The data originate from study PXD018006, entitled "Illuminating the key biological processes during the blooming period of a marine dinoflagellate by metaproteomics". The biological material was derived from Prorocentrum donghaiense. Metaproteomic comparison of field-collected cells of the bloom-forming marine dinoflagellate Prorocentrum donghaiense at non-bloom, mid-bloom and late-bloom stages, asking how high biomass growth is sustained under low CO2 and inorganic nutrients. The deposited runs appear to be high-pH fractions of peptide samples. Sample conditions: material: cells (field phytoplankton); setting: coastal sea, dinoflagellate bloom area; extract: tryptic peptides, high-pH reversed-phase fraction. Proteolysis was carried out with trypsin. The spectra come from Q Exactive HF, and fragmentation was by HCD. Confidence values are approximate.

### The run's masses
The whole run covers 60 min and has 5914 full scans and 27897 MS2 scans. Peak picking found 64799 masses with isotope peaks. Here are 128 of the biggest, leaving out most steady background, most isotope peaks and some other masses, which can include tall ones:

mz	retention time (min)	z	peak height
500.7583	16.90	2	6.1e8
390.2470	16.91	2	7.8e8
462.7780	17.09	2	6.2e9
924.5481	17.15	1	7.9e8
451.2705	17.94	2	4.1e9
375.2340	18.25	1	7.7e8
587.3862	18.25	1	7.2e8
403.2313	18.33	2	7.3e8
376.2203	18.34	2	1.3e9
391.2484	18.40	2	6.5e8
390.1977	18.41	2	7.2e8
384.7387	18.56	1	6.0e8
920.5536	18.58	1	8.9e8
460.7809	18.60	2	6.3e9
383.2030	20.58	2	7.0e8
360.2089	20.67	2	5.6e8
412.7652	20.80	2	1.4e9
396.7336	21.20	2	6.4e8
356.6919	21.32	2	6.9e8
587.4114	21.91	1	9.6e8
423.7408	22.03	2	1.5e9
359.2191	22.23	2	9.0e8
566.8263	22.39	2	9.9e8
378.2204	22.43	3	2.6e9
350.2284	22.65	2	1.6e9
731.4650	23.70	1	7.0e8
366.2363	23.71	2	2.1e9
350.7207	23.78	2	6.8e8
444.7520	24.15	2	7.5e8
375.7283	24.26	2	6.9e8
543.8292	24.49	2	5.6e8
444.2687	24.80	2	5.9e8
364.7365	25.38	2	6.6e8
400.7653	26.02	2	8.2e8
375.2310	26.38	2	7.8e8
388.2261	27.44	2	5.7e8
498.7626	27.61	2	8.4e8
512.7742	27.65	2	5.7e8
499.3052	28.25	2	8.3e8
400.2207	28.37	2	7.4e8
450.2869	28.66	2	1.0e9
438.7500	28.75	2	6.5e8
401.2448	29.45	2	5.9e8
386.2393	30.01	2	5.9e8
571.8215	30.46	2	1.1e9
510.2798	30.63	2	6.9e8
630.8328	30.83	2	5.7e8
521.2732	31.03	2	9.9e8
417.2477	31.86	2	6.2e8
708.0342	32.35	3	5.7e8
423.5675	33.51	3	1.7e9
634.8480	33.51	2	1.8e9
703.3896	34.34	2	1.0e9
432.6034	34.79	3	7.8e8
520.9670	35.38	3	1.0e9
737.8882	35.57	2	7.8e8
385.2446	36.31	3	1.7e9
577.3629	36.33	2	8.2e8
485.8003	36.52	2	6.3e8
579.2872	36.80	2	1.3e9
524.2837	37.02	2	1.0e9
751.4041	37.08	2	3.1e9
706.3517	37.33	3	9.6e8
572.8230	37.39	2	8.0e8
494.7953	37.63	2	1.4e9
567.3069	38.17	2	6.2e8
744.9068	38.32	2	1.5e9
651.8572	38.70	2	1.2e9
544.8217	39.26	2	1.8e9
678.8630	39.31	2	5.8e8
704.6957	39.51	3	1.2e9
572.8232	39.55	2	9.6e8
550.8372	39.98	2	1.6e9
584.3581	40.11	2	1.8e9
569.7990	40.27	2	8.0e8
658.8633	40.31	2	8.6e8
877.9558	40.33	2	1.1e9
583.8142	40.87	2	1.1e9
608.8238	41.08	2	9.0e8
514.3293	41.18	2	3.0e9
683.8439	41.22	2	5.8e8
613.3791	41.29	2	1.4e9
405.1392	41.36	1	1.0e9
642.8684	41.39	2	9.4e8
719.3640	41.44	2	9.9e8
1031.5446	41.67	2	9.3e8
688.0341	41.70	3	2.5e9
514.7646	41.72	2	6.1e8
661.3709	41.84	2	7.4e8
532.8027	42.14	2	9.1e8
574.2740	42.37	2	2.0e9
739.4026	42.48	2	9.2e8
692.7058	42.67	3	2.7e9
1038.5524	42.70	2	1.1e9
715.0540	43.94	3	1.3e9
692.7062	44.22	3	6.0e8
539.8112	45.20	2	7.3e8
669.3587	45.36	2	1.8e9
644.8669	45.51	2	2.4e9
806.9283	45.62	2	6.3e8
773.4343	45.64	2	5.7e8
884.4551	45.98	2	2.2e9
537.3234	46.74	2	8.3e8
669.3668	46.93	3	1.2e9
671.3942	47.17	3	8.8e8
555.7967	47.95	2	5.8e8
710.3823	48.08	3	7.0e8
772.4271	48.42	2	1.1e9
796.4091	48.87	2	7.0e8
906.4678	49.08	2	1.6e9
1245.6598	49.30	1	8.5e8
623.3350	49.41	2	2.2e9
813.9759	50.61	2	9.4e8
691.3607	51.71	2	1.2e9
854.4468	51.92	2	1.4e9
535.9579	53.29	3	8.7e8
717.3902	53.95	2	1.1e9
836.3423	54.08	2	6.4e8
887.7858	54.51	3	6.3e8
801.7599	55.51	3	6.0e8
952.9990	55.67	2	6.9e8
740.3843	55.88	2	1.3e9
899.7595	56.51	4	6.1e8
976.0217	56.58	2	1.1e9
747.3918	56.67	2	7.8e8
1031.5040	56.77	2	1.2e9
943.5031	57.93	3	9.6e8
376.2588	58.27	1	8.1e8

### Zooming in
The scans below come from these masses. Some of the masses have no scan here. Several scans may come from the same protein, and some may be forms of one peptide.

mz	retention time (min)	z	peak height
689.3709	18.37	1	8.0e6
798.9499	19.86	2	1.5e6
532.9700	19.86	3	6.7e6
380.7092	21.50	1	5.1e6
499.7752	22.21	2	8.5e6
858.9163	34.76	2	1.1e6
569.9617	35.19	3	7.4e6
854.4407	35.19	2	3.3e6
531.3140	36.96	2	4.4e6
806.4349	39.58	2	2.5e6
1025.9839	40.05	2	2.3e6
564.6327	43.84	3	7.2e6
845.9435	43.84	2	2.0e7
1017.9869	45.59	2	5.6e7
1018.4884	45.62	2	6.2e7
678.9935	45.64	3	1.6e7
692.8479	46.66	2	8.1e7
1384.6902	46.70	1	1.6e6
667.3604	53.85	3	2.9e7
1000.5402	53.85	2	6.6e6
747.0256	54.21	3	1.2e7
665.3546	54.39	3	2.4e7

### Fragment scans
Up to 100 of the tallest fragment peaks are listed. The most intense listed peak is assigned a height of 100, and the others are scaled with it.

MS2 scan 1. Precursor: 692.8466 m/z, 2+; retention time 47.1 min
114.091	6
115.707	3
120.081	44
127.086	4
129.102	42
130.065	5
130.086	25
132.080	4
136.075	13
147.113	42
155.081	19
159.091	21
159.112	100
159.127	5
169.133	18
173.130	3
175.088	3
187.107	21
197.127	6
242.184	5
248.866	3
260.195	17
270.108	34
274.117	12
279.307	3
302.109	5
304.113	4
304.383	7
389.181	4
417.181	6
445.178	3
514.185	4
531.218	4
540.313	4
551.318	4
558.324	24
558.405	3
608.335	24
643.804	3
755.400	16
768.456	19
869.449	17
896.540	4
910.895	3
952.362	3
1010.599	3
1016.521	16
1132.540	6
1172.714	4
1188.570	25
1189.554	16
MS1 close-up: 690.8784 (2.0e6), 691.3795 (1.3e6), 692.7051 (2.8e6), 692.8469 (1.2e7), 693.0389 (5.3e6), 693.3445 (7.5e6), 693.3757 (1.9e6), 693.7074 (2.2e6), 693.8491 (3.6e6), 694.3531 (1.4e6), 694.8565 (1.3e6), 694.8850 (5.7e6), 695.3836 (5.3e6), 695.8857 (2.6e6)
Rank 1: VPGDFNFGSGFLK
Estimated probability: 0.99
Lower-ranked matches: none close
Protein: Plastid light harvesting protein (PCOR1329_LOCUS71005, A0ABN9WVS4, Prorocentrum cordatum)
Fragment matches: 120.081 = imm(F); 129.102 = y1-18; 130.086 = y1-17; 147.113 = y1; 169.133 = a2; 197.127 = b2; 242.184 = y2-18; 260.195 = y2; 270.108 = internal PGD; 531.218 = internal PGDFN; 551.318 = y5; 608.335 = y6; 755.400 = y7; 869.449 = y8; 1016.521 = y9; 1188.570 = y11

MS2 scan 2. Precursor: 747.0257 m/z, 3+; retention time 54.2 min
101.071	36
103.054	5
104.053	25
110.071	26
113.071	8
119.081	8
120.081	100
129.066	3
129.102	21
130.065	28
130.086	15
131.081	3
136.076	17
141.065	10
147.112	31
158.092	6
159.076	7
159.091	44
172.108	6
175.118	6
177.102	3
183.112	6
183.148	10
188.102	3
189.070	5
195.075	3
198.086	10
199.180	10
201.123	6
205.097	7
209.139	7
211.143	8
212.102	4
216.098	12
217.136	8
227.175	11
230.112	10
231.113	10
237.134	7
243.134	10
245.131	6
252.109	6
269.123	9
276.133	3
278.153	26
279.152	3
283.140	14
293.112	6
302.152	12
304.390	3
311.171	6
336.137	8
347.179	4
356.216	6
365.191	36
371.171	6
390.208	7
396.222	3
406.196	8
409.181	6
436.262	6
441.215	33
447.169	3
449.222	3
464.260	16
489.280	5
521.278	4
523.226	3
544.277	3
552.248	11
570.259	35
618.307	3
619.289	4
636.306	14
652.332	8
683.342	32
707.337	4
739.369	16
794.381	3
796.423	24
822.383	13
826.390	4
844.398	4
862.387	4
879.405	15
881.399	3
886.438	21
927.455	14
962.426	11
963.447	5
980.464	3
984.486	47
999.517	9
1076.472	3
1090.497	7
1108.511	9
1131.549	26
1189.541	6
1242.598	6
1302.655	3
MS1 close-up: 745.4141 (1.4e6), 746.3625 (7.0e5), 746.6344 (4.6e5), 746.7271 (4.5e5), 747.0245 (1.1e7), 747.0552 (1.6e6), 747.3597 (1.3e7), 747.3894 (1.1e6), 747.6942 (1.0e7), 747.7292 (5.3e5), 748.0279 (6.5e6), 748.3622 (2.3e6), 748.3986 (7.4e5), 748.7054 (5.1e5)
Rank 1: LNHVGDWGTQFGMLIEYMK
Estimated probability: 0.99
Lower-ranked matches: none close
Protein: arginine--tRNA ligase (PCOR1329_LOCUS47273, A0ABN9UCA8, Prorocentrum cordatum)
Fragment matches: 101.071 = imm(Q); 104.053 = imm(M); 110.071 = imm(H); 120.081 = imm(F); 129.102 = y1-18; 130.086 = y1-17; 131.081 = internal GT-28; 136.076 = imm(Y); 141.065 = internal GT-18; 147.112 = y1; 159.076 = internal GT; 159.091 = imm(W); 177.102 = internal FG-28; 189.070 = internal GM; 199.180 = internal LI-28; 205.097 = internal FG; 209.139 = internal HV-28; 212.102 = internal TQ-18; 217.136 = internal ML-28; 227.175 = internal LI; 230.112 = internal TQ; 237.134 = internal HV; 243.134 = internal IE; 245.131 = internal ML; 252.109 = internal NH; 276.133 = internal QF; 278.153 = y2; 293.112 = internal EY; 302.152 = internal GML; 336.137 = internal FGM; 347.179 = b3-18; 356.216 = internal LIE; 365.191 = b3; 390.208 = y6-17^2; 406.196 = internal IEY; 409.181 = internal HVGD; 436.262 = a4; 441.215 = y3; 449.222 = internal FGML; 464.260 = b4; 521.278 = b5; 552.248 = y4-18; 570.259 = y4; 618.307 = b6-18; 619.289 = b6-17; 636.306 = b6; 683.342 = y5; 796.423 = y6; 822.383 = b7; 826.390 = b15-18^2; 862.387 = b8-17; 879.405 = b8; 927.455 = y7; 980.464 = b9; 984.486 = y8; 1090.497 = b10-18; 1108.511 = b10; 1131.549 = y9; 1242.598 = y10-17

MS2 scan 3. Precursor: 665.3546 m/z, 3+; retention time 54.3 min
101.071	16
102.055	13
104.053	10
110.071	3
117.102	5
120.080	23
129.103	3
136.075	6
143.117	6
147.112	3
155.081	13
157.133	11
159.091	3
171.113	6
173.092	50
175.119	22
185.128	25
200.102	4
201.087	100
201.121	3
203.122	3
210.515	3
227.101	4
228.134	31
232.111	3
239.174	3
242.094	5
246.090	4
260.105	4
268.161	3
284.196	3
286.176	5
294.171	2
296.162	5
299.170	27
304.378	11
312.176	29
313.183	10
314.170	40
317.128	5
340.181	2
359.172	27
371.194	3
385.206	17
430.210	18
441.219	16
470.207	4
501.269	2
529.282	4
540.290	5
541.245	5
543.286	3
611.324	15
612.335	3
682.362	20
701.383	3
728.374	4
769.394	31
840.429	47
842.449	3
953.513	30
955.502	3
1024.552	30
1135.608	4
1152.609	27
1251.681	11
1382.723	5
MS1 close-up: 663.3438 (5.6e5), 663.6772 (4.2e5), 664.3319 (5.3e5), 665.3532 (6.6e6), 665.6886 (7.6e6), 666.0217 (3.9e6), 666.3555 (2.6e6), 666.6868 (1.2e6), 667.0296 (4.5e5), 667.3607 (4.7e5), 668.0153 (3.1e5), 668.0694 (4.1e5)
Rank 1: AEIAVQMVQALASAAVEHR
Estimated probability: 0.99
Lower-ranked matches: none close
Protein: Uncharacterized protein (PCOR1329_LOCUS68758, A0ABN9WMF6, Prorocentrum cordatum)
Fragment matches: 101.071 = imm(Q); 102.055 = imm(E); 104.053 = imm(M); 110.071 = imm(H); 143.117 = internal AV-28; 157.133 = internal IA-28; 171.113 = internal AV; 173.092 = a2; 175.119 = y1; 185.128 = internal IA; 200.102 = internal QA; 201.087 = b2; 228.134 = internal VQ; 232.111 = internal QM-28; 260.105 = internal QM; 284.196 = internal IAV; 286.176 = a3; 296.162 = b3-18; 299.170 = internal AVQ; 312.176 = y2; 314.170 = b3; 359.172 = internal VQM; 371.194 = internal AAVE; 385.206 = b4; 430.210 = internal AVQM; 441.219 = y3; 540.290 = y4; 611.324 = y5; 612.335 = b6; 682.362 = y6; 769.394 = y7; 840.429 = y8; 842.449 = b8; 953.513 = y9; 1024.552 = y10; 1152.609 = y11; 1251.681 = y12; 1382.723 = y13

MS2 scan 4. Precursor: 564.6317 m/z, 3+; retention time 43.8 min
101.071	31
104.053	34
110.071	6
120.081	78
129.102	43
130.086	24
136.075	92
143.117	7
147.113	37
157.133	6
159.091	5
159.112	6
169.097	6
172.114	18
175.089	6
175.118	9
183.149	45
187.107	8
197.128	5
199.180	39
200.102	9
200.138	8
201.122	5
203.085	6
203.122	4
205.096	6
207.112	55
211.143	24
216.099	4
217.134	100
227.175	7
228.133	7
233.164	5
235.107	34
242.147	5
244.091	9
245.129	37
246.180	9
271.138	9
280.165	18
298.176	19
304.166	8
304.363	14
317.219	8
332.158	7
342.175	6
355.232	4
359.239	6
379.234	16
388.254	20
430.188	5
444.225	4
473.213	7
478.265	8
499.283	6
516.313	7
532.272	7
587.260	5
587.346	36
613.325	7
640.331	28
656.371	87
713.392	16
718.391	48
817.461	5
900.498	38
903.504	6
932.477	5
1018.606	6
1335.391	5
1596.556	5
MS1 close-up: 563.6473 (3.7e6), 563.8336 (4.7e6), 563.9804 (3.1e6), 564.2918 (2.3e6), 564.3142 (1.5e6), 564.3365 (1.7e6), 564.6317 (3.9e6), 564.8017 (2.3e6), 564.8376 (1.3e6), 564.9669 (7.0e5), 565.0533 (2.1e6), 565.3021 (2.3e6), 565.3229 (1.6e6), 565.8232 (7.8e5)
Rank 1: YAPISVQDVMAQAAVK picked at isotope +1
Estimated probability: 0.98
Lower-ranked matches: none close
Protein: ATP-grasp domain-containing protein (PCOR1329_LOCUS4441, A0ABN9PN23, Prorocentrum cordatum)
Fragment matches: 101.071 = imm(Q); 104.053 = imm(M); 129.102 = y1-18; 130.086 = y1-17; 136.075 = imm(Y); 147.113 = y1; 159.112 = y3^2; 207.112 = a2; 235.107 = b2; 242.147 = internal AAV; 246.180 = y2; 271.138 = internal AQA; 280.165 = internal PIS-18; 298.176 = internal PIS; 304.166 = a3; 317.219 = y3; 332.158 = b3; 342.175 = internal AQAA; 388.254 = y4; 499.283 = y5-17; 516.313 = y5; 532.272 = b5; 587.346 = y6; 613.325 = b6-18; 640.331 = internal PISVQD; 718.391 = y7; 817.461 = y8; 932.477 = y9

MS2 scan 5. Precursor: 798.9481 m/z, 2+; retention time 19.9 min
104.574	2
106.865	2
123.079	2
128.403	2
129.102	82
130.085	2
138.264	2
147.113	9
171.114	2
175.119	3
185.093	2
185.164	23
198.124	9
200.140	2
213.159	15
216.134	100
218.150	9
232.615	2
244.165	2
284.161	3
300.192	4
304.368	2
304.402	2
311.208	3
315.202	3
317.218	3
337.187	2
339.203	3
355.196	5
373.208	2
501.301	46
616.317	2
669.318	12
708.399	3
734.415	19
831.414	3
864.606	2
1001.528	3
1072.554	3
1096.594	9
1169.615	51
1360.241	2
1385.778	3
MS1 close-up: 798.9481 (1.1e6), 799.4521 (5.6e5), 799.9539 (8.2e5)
Rank 1: IVSKPAGITNDPSVAK
Estimated probability: 0.99
Lower-ranked matches: none close
Protein: Opine dehydrogenase domain-containing protein (PCOR1329_LOCUS8289, A0ABN9Q5R4, Prorocentrum cordatum)
Fragment matches: 129.102 = y1-18; 130.085 = y1-17; 147.113 = y1; 185.164 = a2; 200.140 = y2-18; 213.159 = b2; 218.150 = y2; 284.161 = internal PSV; 300.192 = b3; 315.202 = internal VSK; 317.218 = y3; 339.203 = internal PAGI; 355.196 = internal PSVA; 501.301 = y5; 831.414 = y8; 1001.528 = y10; 1072.554 = y11; 1096.594 = b11; 1169.615 = y12

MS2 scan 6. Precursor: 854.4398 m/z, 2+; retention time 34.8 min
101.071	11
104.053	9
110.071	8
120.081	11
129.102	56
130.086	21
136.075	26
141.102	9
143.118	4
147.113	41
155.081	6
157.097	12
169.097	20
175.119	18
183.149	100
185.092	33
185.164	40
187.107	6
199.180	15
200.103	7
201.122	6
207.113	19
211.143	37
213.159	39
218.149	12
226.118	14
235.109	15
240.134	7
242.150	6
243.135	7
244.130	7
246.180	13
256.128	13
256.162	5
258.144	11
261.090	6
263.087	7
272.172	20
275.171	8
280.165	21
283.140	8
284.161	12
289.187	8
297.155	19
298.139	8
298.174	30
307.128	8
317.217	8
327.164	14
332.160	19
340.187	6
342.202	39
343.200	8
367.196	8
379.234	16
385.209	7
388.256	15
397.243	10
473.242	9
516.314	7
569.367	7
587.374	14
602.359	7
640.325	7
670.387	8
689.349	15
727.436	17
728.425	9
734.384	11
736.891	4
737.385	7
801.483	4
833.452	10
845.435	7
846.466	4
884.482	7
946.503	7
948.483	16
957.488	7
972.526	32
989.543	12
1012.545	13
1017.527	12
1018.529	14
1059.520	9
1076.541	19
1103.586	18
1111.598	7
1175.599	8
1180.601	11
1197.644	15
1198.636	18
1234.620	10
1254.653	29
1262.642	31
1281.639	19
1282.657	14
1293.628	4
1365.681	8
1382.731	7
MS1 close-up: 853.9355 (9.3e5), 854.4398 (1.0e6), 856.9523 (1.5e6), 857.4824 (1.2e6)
Rank 1: YAPISVQDVM[Oxidation]AQAAVK picked at isotope +1
Estimated probability: 0.99
Lower-ranked matches: none close
Protein: ATP-grasp domain-containing protein (PCOR1329_LOCUS4441, A0ABN9PN23, Prorocentrum cordatum)
Fragment matches: 101.071 = imm(Q); 104.053 = imm(M); 129.102 = y1-18; 130.086 = y1-17; 136.075 = imm(Y); 147.113 = y1; 207.113 = a2; 235.109 = b2; 242.150 = internal AAV; 246.180 = y2; 280.165 = internal PIS-18; 298.174 = internal PIS; 317.217 = y3; 332.160 = b3; 388.256 = y4; 397.243 = internal PISV; 516.314 = y5; 640.325 = internal PISVQD; 670.387 = y7-64; 734.384 = y7; 736.891 = y14^2; 833.452 = y8; 845.435 = prec-17^2; 884.482 = y9-64; 948.483 = y9; 1012.545 = y10-64; 1059.520 = y10-17; 1076.541 = y10; 1175.599 = y11; 1198.636 = y12-64; 1262.642 = y12

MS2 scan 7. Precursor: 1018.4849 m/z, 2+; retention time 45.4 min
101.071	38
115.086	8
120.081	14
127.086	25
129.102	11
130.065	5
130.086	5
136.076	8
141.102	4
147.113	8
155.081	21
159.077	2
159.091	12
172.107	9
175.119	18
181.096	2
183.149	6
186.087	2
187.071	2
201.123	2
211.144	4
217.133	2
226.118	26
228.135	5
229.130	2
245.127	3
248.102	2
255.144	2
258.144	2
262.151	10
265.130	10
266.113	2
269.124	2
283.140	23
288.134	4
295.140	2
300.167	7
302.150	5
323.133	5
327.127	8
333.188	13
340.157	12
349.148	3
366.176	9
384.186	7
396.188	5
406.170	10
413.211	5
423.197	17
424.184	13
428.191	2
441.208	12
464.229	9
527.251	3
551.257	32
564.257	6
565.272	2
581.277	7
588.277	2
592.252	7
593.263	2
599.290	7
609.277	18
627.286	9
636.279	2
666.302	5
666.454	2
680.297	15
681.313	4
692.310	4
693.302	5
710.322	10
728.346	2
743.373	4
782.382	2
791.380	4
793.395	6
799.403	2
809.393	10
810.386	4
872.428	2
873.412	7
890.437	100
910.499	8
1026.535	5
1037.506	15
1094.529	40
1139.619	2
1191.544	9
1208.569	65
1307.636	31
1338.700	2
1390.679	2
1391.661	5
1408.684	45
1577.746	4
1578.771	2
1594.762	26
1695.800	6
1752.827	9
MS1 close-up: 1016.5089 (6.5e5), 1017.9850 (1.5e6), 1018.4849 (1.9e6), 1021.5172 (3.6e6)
Rank 1: GPQGTWTVNGFPIESMASR picked at isotope +1
Estimated probability: 0.99
Lower-ranked matches: none close
Protein: Plastid light harvesting protein (PCOR1329_LOCUS71005, A0ABN9WVS4, Prorocentrum cordatum)
Fragment matches: 101.071 = imm(Q); 120.081 = imm(F); 127.086 = a2; 155.081 = b2; 159.077 = internal GT; 159.091 = imm(W); 175.119 = y1; 183.149 = internal PI-28; 186.087 = internal QG; 201.123 = internal TV; 211.144 = internal PI; 226.118 = internal PQ; 245.127 = y2-17; 255.144 = a3; 262.151 = y2; 265.130 = b3-18; 266.113 = b3-17; 283.140 = b3; 288.134 = internal TW; 302.150 = internal GFP; 323.133 = b4-17; 333.188 = y3; 340.157 = b4; 384.186 = internal PQGT; 413.211 = a5; 423.197 = b5-18; 424.184 = b5-17; 441.208 = b5; 464.229 = y4; 551.257 = y5; 599.290 = a6; 609.277 = b6-18; 627.286 = b6; 680.297 = y6; 710.322 = b7-18; 809.393 = b8-18; 872.428 = y8-18; 873.412 = y8-17; 890.437 = y8; 1037.506 = y9; 1094.529 = y10; 1191.544 = y11-17; 1208.569 = y11; 1307.636 = y12; 1390.679 = y13-18; 1391.661 = y13-17; 1408.684 = y13; 1577.746 = y14-17; 1594.762 = y14; 1695.800 = y15; 1752.827 = y16

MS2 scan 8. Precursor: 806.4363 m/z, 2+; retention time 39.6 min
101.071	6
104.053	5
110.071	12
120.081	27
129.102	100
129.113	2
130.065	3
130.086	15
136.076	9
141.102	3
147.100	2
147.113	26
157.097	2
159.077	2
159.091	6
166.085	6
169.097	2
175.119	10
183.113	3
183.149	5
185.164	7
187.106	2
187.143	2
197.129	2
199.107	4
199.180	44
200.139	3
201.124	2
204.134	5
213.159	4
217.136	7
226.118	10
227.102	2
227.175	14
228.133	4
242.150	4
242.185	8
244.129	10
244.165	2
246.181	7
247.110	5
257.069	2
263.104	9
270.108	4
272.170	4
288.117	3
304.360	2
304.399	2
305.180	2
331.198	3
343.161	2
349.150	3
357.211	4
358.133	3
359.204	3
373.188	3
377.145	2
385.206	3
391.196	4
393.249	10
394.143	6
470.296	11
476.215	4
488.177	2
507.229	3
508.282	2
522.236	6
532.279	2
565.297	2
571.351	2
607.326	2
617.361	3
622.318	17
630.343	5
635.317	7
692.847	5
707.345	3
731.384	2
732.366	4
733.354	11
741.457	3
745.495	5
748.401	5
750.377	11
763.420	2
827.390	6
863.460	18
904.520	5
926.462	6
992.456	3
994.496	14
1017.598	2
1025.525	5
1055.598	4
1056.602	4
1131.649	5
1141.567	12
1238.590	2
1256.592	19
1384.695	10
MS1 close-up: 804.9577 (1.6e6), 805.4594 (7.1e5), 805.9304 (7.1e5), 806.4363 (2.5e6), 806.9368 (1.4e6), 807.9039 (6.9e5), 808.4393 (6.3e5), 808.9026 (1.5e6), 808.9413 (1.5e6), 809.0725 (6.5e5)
Rank 1: IIKDFMIQGGDFVK picked at isotope +1
Estimated probability: 0.99
Lower-ranked matches: none close
Protein: peptidylprolyl isomerase (PCOR1329_LOCUS5908, A0ABN9PTU8, Prorocentrum cordatum)
Fragment matches: 101.071 = imm(Q); 104.053 = imm(M); 120.081 = imm(F); 129.102 = y1-18; 130.086 = y1-17; 147.113 = y1; 199.180 = a2; 227.175 = b2; 242.150 = internal IQ; 242.185 = internal IK; 244.129 = internal KD; 246.181 = y2; 263.104 = internal DF; 357.211 = internal IKD; 358.133 = internal QGGD; 373.188 = internal MIQ; 377.145 = internal GGDF; 391.196 = internal KDF; 393.249 = y3; 394.143 = internal DFM; 470.296 = b4; 507.229 = internal DFMI; 522.236 = internal KDFM; 565.297 = y5; 617.361 = b5; 622.318 = y6; 692.847 = y12^2; 731.384 = b6-17; 732.366 = y7-18; 733.354 = y7-17; 748.401 = b6; 750.377 = y7; 863.460 = y8; 994.496 = y9; 1141.567 = y10; 1238.590 = y11-18; 1256.592 = y11; 1384.695 = y12

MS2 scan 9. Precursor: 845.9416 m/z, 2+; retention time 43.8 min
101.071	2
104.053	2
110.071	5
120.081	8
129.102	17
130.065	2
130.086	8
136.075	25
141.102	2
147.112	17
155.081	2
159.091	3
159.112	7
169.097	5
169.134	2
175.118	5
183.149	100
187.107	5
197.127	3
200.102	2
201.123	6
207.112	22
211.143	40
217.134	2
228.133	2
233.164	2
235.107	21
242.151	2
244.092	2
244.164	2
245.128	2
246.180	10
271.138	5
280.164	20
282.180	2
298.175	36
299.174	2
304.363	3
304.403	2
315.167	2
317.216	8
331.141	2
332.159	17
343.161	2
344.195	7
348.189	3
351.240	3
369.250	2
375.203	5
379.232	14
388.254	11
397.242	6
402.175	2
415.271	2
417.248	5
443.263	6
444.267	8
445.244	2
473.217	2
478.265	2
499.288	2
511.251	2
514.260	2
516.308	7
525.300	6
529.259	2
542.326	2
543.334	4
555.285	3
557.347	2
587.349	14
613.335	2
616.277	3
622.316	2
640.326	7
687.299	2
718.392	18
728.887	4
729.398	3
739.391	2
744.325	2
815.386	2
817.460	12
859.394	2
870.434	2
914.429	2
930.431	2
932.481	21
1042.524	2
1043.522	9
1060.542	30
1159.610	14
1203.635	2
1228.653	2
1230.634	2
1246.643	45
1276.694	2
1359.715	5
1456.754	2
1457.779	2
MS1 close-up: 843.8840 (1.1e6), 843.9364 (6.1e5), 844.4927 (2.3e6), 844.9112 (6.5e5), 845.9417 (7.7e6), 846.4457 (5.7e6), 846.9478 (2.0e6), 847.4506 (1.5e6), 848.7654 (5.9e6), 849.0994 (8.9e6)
Rank 1: YAPISVQDVMAQAAVK
Estimated probability: 0.99
Lower-ranked matches: none close
Protein: ATP-grasp domain-containing protein (PCOR1329_LOCUS4441, A0ABN9PN23, Prorocentrum cordatum)
Fragment matches: 101.071 = imm(Q); 104.053 = imm(M); 129.102 = y1-18; 130.086 = y1-17; 136.075 = imm(Y); 141.102 = internal AP-28; 147.112 = y1; 159.112 = internal SV-28; 169.097 = internal AP; 183.149 = internal PI-28; 187.107 = internal SV; 200.102 = internal AQ; 201.123 = internal IS; 207.112 = a2; 211.143 = internal PI; 228.133 = internal VQ; 235.107 = b2; 242.151 = internal AAV; 244.092 = internal QD; 246.180 = y2; 271.138 = internal AQA; 280.164 = internal PIS-18; 282.180 = internal API; 298.175 = internal PIS; 315.167 = internal SVQ; 317.216 = y3; 331.141 = internal MAQ; 332.159 = b3; 343.161 = internal VQD; 388.254 = y4; 397.242 = internal PISV; 417.248 = a4; 445.244 = b4; 499.288 = y5-17; 514.260 = b5-18; 516.308 = y5; 525.300 = internal PISVQ; 587.349 = y6; 613.335 = b6-18; 640.326 = internal PISVQD; 718.392 = y7; 728.887 = y14^2; 817.460 = y8; 932.481 = y9; 1042.524 = y10-18; 1043.522 = y10-17; 1060.542 = y10; 1159.610 = y11; 1246.643 = y12; 1359.715 = y13

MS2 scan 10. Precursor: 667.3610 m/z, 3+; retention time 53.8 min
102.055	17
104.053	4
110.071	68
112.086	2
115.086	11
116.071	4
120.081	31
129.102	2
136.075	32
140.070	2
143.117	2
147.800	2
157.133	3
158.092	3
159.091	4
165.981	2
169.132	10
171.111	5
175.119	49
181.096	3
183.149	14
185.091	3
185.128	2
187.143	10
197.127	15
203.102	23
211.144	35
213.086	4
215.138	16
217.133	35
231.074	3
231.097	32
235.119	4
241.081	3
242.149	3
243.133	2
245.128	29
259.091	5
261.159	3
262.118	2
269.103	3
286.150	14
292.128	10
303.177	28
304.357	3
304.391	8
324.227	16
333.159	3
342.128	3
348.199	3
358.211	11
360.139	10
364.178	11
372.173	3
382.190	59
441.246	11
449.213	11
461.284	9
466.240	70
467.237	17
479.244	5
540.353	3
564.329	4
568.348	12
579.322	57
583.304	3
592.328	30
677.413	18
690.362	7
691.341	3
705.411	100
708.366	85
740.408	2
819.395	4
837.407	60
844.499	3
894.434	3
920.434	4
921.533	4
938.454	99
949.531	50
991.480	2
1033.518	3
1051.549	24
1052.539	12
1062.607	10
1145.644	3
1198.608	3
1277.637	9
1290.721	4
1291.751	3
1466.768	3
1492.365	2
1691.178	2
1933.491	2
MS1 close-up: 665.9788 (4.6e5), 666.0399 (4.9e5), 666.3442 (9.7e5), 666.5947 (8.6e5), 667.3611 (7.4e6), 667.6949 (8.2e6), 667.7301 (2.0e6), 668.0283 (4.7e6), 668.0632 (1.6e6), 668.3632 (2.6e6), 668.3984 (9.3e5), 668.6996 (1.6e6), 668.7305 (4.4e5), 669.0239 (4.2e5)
Rank 1: LMHPLLPFLTEELYQR
Estimated probability: 0.99
Lower-ranked matches: none close
Protein: valine--tRNA ligase (PCOR1329_LOCUS55337, A0ABN9V7H4, Prorocentrum cordatum)
Fragment matches: 102.055 = imm(E); 104.053 = imm(M); 110.071 = imm(H); 112.086 = imm(R-17); 120.081 = imm(F); 136.075 = imm(Y); 158.092 = y1-17; 175.119 = y1; 183.149 = internal PL-28; 187.143 = internal LT-28; 197.127 = internal LT-18; 203.102 = internal TE-28; 211.144 = internal PL; 213.086 = internal TE-18; 215.138 = internal LT; 217.133 = internal PF-28; 231.097 = internal TE; 235.119 = internal HP; 241.081 = internal EE-18; 243.133 = internal EL; 245.128 = internal PF; 259.091 = internal EE; 261.159 = internal FL; 286.150 = y2-17; 292.128 = internal YQ; 303.177 = y2; 324.227 = internal PLL; 342.128 = internal TEE-18; 358.211 = internal LPF; 360.139 = internal TEE; 364.178 = b3-18; 372.173 = internal EEL; 382.190 = b3; 449.213 = y3-17; 461.284 = internal HPLL; 466.240 = y3; 479.244 = b4; 564.329 = a5; 568.348 = internal PLLPF; 579.322 = y4; 592.328 = b5; 677.413 = a6; 690.362 = y5-18; 691.341 = y5-17; 705.411 = b6; 708.366 = y5; 819.395 = y6-18; 837.407 = y6; 921.533 = a8; 938.454 = y7; 949.531 = b8; 1051.549 = y8; 1062.607 = b9; 1145.644 = b10-18; 1198.608 = y9

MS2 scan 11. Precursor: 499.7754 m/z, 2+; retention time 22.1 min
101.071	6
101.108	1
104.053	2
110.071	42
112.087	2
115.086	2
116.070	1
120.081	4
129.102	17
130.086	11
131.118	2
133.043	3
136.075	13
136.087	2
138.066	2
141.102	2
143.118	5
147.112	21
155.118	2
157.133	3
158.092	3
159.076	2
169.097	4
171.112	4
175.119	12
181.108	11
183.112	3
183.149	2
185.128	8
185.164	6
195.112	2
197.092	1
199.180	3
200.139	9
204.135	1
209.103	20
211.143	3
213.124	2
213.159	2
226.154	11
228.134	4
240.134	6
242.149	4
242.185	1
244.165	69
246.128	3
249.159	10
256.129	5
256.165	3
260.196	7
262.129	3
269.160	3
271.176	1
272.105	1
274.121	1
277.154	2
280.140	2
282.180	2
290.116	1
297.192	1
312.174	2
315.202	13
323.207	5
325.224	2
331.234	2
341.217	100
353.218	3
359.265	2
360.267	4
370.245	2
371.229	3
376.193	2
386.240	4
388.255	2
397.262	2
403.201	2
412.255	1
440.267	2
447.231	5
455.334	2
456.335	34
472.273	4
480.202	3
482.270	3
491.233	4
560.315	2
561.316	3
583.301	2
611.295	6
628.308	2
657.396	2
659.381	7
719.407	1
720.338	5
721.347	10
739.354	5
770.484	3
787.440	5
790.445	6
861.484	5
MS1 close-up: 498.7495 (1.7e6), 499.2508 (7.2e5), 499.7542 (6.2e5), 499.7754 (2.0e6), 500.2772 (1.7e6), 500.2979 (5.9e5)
Rank 1: HAASMLQLK
Estimated probability: 0.99
Lower-ranked matches: none close
Protein: Uncharacterized protein (PCOR1329_LOCUS50303, A0ABN9UR51, Prorocentrum cordatum)
Fragment matches: 101.071 = imm(Q); 101.108 = imm(K); 104.053 = imm(M); 110.071 = imm(H); 129.102 = y1-18; 130.086 = y1-17; 147.112 = y1; 181.108 = a2; 209.103 = b2; 242.185 = y2-18; 260.196 = y2; 262.129 = b3-18; 272.105 = internal ASM-18; 280.140 = b3; 290.116 = internal ASM; 370.245 = y3-18; 371.229 = y3-17; 388.255 = y3; 403.201 = internal ASML; 480.202 = b5-18; 583.301 = a6; 611.295 = b6; 719.407 = y6; 721.347 = b7-18; 739.354 = b7; 790.445 = y7; 861.484 = y8

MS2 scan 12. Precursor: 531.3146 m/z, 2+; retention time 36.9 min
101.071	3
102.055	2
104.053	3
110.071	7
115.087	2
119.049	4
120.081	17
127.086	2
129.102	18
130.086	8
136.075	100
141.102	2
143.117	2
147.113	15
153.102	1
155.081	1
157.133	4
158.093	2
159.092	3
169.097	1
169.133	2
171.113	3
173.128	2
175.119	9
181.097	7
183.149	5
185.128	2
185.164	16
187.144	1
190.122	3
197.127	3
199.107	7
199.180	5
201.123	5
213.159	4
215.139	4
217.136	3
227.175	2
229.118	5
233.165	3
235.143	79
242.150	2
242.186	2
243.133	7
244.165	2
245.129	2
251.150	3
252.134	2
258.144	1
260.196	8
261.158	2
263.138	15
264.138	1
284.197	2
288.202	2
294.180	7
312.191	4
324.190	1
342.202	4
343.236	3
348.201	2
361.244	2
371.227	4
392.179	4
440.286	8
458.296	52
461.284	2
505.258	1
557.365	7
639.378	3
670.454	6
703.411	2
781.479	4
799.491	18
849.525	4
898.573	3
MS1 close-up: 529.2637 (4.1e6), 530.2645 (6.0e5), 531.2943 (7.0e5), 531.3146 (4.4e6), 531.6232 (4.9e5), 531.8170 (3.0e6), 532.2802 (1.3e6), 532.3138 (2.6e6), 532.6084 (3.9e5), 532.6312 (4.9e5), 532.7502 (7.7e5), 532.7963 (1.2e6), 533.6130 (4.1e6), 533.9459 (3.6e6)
Rank 1: YVELVPTIK
Estimated probability: 0.99
Lower-ranked matches: none close
Protein: FAD-binding FR-type domain-containing protein (PCOR1329_LOCUS68538, A0ABN9WLQ7, Prorocentrum cordatum)
Fragment matches: 102.055 = imm(E); 129.102 = y1-18; 130.086 = y1-17; 136.075 = imm(Y); 147.113 = y1; 169.133 = internal VP-28; 171.113 = internal PT-28; 181.097 = internal PT-18; 185.164 = internal LV-28; 187.144 = internal TI-28; 197.127 = internal VP; 199.107 = internal PT; 201.123 = internal VE-28; 213.159 = internal LV; 215.139 = internal TI; 229.118 = internal VE; 235.143 = a2; 242.186 = y2-18; 243.133 = internal EL; 245.129 = b2-18; 260.196 = y2; 263.138 = b2; 294.180 = internal PTI-18; 312.191 = internal PTI; 324.190 = internal VEL-18; 342.202 = internal VEL; 343.236 = y3-18; 361.244 = y3; 392.179 = b3; 440.286 = y4-18; 458.296 = y4; 557.365 = y5; 670.454 = y6; 781.479 = y7-18; 799.491 = y7

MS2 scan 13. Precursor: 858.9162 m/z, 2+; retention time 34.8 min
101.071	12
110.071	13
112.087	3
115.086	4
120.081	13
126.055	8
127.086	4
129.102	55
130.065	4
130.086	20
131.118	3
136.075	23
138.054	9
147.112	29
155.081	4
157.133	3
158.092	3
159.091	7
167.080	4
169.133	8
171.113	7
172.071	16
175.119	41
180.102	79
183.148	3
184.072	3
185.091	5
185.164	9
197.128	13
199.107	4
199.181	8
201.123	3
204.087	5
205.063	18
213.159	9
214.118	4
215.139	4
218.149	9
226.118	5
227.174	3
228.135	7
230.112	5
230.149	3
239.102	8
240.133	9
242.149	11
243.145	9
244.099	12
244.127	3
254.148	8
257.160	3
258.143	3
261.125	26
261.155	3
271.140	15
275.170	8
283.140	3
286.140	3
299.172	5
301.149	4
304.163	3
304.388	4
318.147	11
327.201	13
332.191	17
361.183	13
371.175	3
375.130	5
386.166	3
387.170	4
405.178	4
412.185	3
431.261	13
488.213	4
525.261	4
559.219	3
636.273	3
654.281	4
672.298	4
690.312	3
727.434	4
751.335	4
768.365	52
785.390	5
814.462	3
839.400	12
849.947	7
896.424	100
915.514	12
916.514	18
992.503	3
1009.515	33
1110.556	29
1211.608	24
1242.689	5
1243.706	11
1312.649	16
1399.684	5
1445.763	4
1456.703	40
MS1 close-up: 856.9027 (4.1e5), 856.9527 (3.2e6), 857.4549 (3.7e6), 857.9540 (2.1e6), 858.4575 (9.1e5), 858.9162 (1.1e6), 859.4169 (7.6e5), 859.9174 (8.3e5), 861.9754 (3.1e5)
Rank 1: IM[Oxidation]GSTTTIGAPFYGER
Estimated probability: 0.99
Lower-ranked matches: none close
Protein: PA domain-containing protein (PCOR1329_LOCUS52877, A0ABN9V2F6, Prorocentrum cordatum)
Fragment matches: 112.087 = imm(R-17); 120.081 = imm(F); 136.075 = imm(Y); 158.092 = y1-17; 171.113 = internal IG; 175.119 = y1; 197.128 = b2-64; 205.063 = internal M[Oxidation]G; 215.139 = internal TI; 226.118 = internal GAP; 242.149 = internal IGA; 254.148 = b3-64; 261.125 = b2; 304.163 = y2; 318.147 = b3; 361.183 = y3; 387.170 = b4-18; 405.178 = b4; 488.213 = b5-18; 654.281 = y5-17; 690.312 = b7-18; 751.335 = y6-17; 768.365 = y6; 839.400 = y7; 896.424 = y8; 1009.515 = y9; 1110.556 = y10; 1211.608 = y11; 1312.649 = y12; 1399.684 = y13; 1456.703 = y14

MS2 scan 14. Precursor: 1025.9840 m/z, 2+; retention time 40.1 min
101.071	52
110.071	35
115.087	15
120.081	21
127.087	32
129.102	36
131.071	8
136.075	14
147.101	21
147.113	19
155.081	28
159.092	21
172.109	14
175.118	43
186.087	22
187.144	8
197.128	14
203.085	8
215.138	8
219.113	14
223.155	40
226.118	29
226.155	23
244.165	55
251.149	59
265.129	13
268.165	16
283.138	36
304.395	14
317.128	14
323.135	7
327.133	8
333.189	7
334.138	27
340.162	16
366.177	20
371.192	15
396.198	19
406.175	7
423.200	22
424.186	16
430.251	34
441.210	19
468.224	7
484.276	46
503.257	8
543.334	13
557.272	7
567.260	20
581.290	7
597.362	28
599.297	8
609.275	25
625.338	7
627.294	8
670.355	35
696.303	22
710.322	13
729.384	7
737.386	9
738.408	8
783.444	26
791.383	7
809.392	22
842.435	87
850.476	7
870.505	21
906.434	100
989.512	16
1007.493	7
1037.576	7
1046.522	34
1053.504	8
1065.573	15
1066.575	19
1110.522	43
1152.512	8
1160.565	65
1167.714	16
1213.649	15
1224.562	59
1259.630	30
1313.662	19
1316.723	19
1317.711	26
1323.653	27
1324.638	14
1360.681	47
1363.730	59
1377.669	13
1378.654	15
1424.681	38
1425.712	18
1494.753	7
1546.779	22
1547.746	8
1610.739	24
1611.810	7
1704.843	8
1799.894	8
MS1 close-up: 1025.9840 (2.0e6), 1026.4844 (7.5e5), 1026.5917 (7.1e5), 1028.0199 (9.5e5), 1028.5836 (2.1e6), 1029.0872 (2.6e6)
Rank 1: GPQGTWTVNGFPIESM[Oxidation]ASR
Estimated probability: 0.99
Lower-ranked matches: none close
Protein: Plastid light harvesting protein (PCOR1329_LOCUS71005, A0ABN9WVS4, Prorocentrum cordatum)
Fragment matches: 101.071 = imm(Q); 120.081 = imm(F); 127.087 = a2; 155.081 = b2; 159.092 = imm(W); 175.118 = y1; 265.129 = b3-18; 283.138 = b3; 323.135 = b4-17; 333.189 = y3; 340.162 = b4; 423.200 = b5-18; 424.186 = b5-17; 441.210 = b5; 503.257 = y5-64; 567.260 = y5; 599.297 = a6; 609.275 = b6-18; 627.294 = b6; 696.303 = y6; 710.322 = b7-18; 791.383 = y7-18; 809.392 = y7; 842.435 = y8-64; 906.434 = y8; 989.512 = y9-64; 1046.522 = y10-64; 1053.504 = y9; 1110.522 = y10; 1160.565 = y11-64; 1224.562 = y11; 1259.630 = y12-64; 1323.653 = y12; 1360.681 = y13-64; 1424.681 = y13; 1610.739 = y14; 1704.843 = y16-64

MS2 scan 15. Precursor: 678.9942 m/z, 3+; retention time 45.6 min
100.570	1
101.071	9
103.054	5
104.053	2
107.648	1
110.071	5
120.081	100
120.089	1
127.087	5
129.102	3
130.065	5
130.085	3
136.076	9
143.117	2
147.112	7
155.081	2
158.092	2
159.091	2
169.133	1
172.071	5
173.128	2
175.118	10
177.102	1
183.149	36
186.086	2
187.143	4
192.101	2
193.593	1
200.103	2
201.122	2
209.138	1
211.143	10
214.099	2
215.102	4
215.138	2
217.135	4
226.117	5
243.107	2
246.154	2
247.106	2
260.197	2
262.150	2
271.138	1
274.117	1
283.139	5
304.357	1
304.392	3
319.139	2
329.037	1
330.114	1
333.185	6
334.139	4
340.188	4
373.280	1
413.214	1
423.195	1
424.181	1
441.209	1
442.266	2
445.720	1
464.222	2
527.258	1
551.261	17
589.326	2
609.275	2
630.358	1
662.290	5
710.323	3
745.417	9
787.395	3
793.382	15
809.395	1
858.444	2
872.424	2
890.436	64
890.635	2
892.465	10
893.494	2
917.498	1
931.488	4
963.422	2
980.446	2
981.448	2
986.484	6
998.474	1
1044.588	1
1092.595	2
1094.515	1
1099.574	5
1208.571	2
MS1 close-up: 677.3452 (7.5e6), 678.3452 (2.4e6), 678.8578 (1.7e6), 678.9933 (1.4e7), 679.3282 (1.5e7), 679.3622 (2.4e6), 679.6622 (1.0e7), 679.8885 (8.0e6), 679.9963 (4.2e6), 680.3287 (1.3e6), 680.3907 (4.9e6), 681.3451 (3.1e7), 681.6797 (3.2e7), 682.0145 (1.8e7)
Against scan 14, the neutral mass is about 15.99 Da lighter. Shared peaks include scan 14's b2, b3, b5, y1 and y3. Moved by the same mass: scan 14's y5 to 551.261, y7 to 793.382, y8 to 890.436, y10 to 1094.515, y11 to 1208.571.
Rank 1: GPQGTWTVNGFPIESMASR
Estimated probability: 0.99
Lower-ranked matches: none close
Protein: Plastid light harvesting protein (PCOR1329_LOCUS71005, A0ABN9WVS4, Prorocentrum cordatum)
Fragment matches: 101.071 = imm(Q); 104.053 = imm(M); 120.081 = imm(F); 127.087 = a2; 155.081 = b2; 158.092 = y1-17; 159.091 = imm(W); 172.071 = internal NG; 173.128 = internal TV-28; 175.118 = y1; 183.149 = internal PI-28; 186.086 = internal QG; 201.122 = internal TV; 211.143 = internal PI; 226.117 = internal PQ; 262.150 = y2; 271.138 = internal VNG; 283.139 = b3; 319.139 = internal NGF; 333.185 = y3; 340.188 = internal PIE; 413.214 = a5; 423.195 = b5-18; 424.181 = b5-17; 441.209 = b5; 445.720 = y8^2; 464.222 = y4; 551.261 = y5; 609.275 = b6-18; 662.290 = y6-18; 710.323 = b7-18; 793.382 = y7; 809.395 = b8-18; 872.424 = y8-18; 890.436 = y8; 980.446 = b10-18; 981.448 = b10-17; 998.474 = b10; 1094.515 = y10; 1208.571 = y11

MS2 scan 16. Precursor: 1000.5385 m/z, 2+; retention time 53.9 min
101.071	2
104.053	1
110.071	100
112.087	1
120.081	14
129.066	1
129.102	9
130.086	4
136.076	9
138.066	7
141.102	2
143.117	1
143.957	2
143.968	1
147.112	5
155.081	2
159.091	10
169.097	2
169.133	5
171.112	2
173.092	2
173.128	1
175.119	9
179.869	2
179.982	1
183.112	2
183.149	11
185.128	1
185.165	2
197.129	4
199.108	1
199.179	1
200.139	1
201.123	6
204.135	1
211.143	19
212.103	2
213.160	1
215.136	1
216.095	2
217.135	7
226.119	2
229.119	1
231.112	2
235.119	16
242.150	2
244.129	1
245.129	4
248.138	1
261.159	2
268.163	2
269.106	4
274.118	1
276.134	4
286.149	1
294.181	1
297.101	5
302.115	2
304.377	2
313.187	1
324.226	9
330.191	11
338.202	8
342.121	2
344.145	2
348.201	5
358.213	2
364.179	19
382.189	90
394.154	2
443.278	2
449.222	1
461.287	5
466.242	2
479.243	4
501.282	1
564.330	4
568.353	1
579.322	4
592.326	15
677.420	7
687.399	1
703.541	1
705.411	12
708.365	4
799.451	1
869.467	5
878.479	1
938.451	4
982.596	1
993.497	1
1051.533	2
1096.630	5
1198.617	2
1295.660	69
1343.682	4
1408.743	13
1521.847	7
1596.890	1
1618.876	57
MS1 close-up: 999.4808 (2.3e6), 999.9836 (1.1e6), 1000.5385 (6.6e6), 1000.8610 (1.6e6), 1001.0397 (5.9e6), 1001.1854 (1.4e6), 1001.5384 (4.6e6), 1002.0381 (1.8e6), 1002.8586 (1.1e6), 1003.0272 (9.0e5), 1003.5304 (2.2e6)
Same neutral mass as scan 10, in a different charge state and at about the same time. The peaks in common include that scan's b6, y1, y3, y4, y5, y7, y8 and y9.
Rank 1: LMHPLLPFLTEELYQR
Estimated probability: 0.99
Lower-ranked matches: none close
Protein: valine--tRNA ligase (PCOR1329_LOCUS55337, A0ABN9V7H4, Prorocentrum cordatum)
Fragment matches: 101.071 = imm(Q); 104.053 = imm(M); 110.071 = imm(H); 112.087 = imm(R-17); 120.081 = imm(F); 136.076 = imm(Y); 175.119 = y1; 183.149 = internal PL-28; 197.129 = internal LT-18; 211.143 = internal PL; 215.136 = internal LT; 217.135 = a2; 235.119 = internal HP; 245.129 = b2; 261.159 = internal FL; 269.106 = internal MH; 286.149 = y2-17; 324.226 = internal PLL; 348.201 = internal HPL; 358.213 = internal LPF; 364.179 = b3-18; 382.189 = b3; 461.287 = internal HPLL; 466.242 = y3; 479.243 = b4; 564.330 = a5; 579.322 = y4; 592.326 = b5; 687.399 = b6-18; 705.411 = b6; 708.365 = y5; 869.467 = y14-18^2; 878.479 = y14^2; 938.451 = y7; 1051.533 = y8; 1198.617 = y9; 1295.660 = y10; 1408.743 = y11; 1618.876 = y13

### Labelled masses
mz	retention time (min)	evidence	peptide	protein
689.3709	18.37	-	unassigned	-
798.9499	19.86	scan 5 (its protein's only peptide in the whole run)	IVSKPAGITNDPSVAK	Opine dehydrogenase domain-containing protein (A0ABN9Q5R4) (rests on one peptide)
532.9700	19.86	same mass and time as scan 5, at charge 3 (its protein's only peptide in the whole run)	IVSKPAGITNDPSVAK	Opine dehydrogenase domain-containing protein (A0ABN9Q5R4) (rests on one peptide)
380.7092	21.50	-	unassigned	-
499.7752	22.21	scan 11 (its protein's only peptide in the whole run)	HAASMLQLK	Uncharacterized protein (A0ABN9UR51) (rests on one peptide)
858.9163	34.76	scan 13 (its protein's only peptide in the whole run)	IM[Oxidation]GSTTTIGAPFYGER	PA domain-containing protein (A0ABN9V2F6) (rests on one peptide)
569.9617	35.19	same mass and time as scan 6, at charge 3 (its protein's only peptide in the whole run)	YAPISVQDVM[Oxidation]AQAAVK picked at isotope +1	ATP-grasp domain-containing protein (A0ABN9PN23) (rests on one peptide)
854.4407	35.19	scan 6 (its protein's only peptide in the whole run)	YAPISVQDVM[Oxidation]AQAAVK picked at isotope +1	ATP-grasp domain-containing protein (A0ABN9PN23) (rests on one peptide)
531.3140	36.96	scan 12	YVELVPTIK	FAD-binding FR-type domain-containing protein (A0ABN9WLQ7)
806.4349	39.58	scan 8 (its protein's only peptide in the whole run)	IIKDFMIQGGDFVK picked at isotope +1	peptidylprolyl isomerase (A0ABN9PTU8) (rests on one peptide)
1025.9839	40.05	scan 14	GPQGTWTVNGFPIESM[Oxidation]ASR	Plastid light harvesting protein (A0ABN9WVS4)
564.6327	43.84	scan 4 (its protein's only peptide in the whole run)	YAPISVQDVMAQAAVK picked at isotope +1	ATP-grasp domain-containing protein (A0ABN9PN23) (rests on one peptide)
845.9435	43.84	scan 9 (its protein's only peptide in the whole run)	YAPISVQDVMAQAAVK	ATP-grasp domain-containing protein (A0ABN9PN23) (rests on one peptide)
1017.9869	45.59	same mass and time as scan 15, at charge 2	GPQGTWTVNGFPIESMASR	Plastid light harvesting protein (A0ABN9WVS4)
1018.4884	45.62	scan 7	GPQGTWTVNGFPIESMASR picked at isotope +1	Plastid light harvesting protein (A0ABN9WVS4)
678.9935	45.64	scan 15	GPQGTWTVNGFPIESMASR	Plastid light harvesting protein (A0ABN9WVS4)
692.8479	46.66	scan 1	VPGDFNFGSGFLK	Plastid light harvesting protein (A0ABN9WVS4)
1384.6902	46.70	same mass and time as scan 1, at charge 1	VPGDFNFGSGFLK	Plastid light harvesting protein (A0ABN9WVS4)
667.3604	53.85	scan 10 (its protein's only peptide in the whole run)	LMHPLLPFLTEELYQR	valine--tRNA ligase (A0ABN9V7H4) (rests on one peptide)
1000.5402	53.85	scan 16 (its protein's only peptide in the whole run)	LMHPLLPFLTEELYQR	valine--tRNA ligase (A0ABN9V7H4) (rests on one peptide)
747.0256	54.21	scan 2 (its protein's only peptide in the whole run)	LNHVGDWGTQFGMLIEYMK	arginine--tRNA ligase (A0ABN9UCA8) (rests on one peptide)
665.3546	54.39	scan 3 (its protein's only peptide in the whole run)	AEIAVQMVQALASAAVEHR	Uncharacterized protein (A0ABN9WMF6) (rests on one peptide)

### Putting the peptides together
- Scans 1, 7, 14 and 15: 2 peptides of Plastid light harvesting protein (PCOR1329_LOCUS71005, A0ABN9WVS4, Prorocentrum cordatum). These scans cover residues 506-518 and 567-585 of its 1382 residues.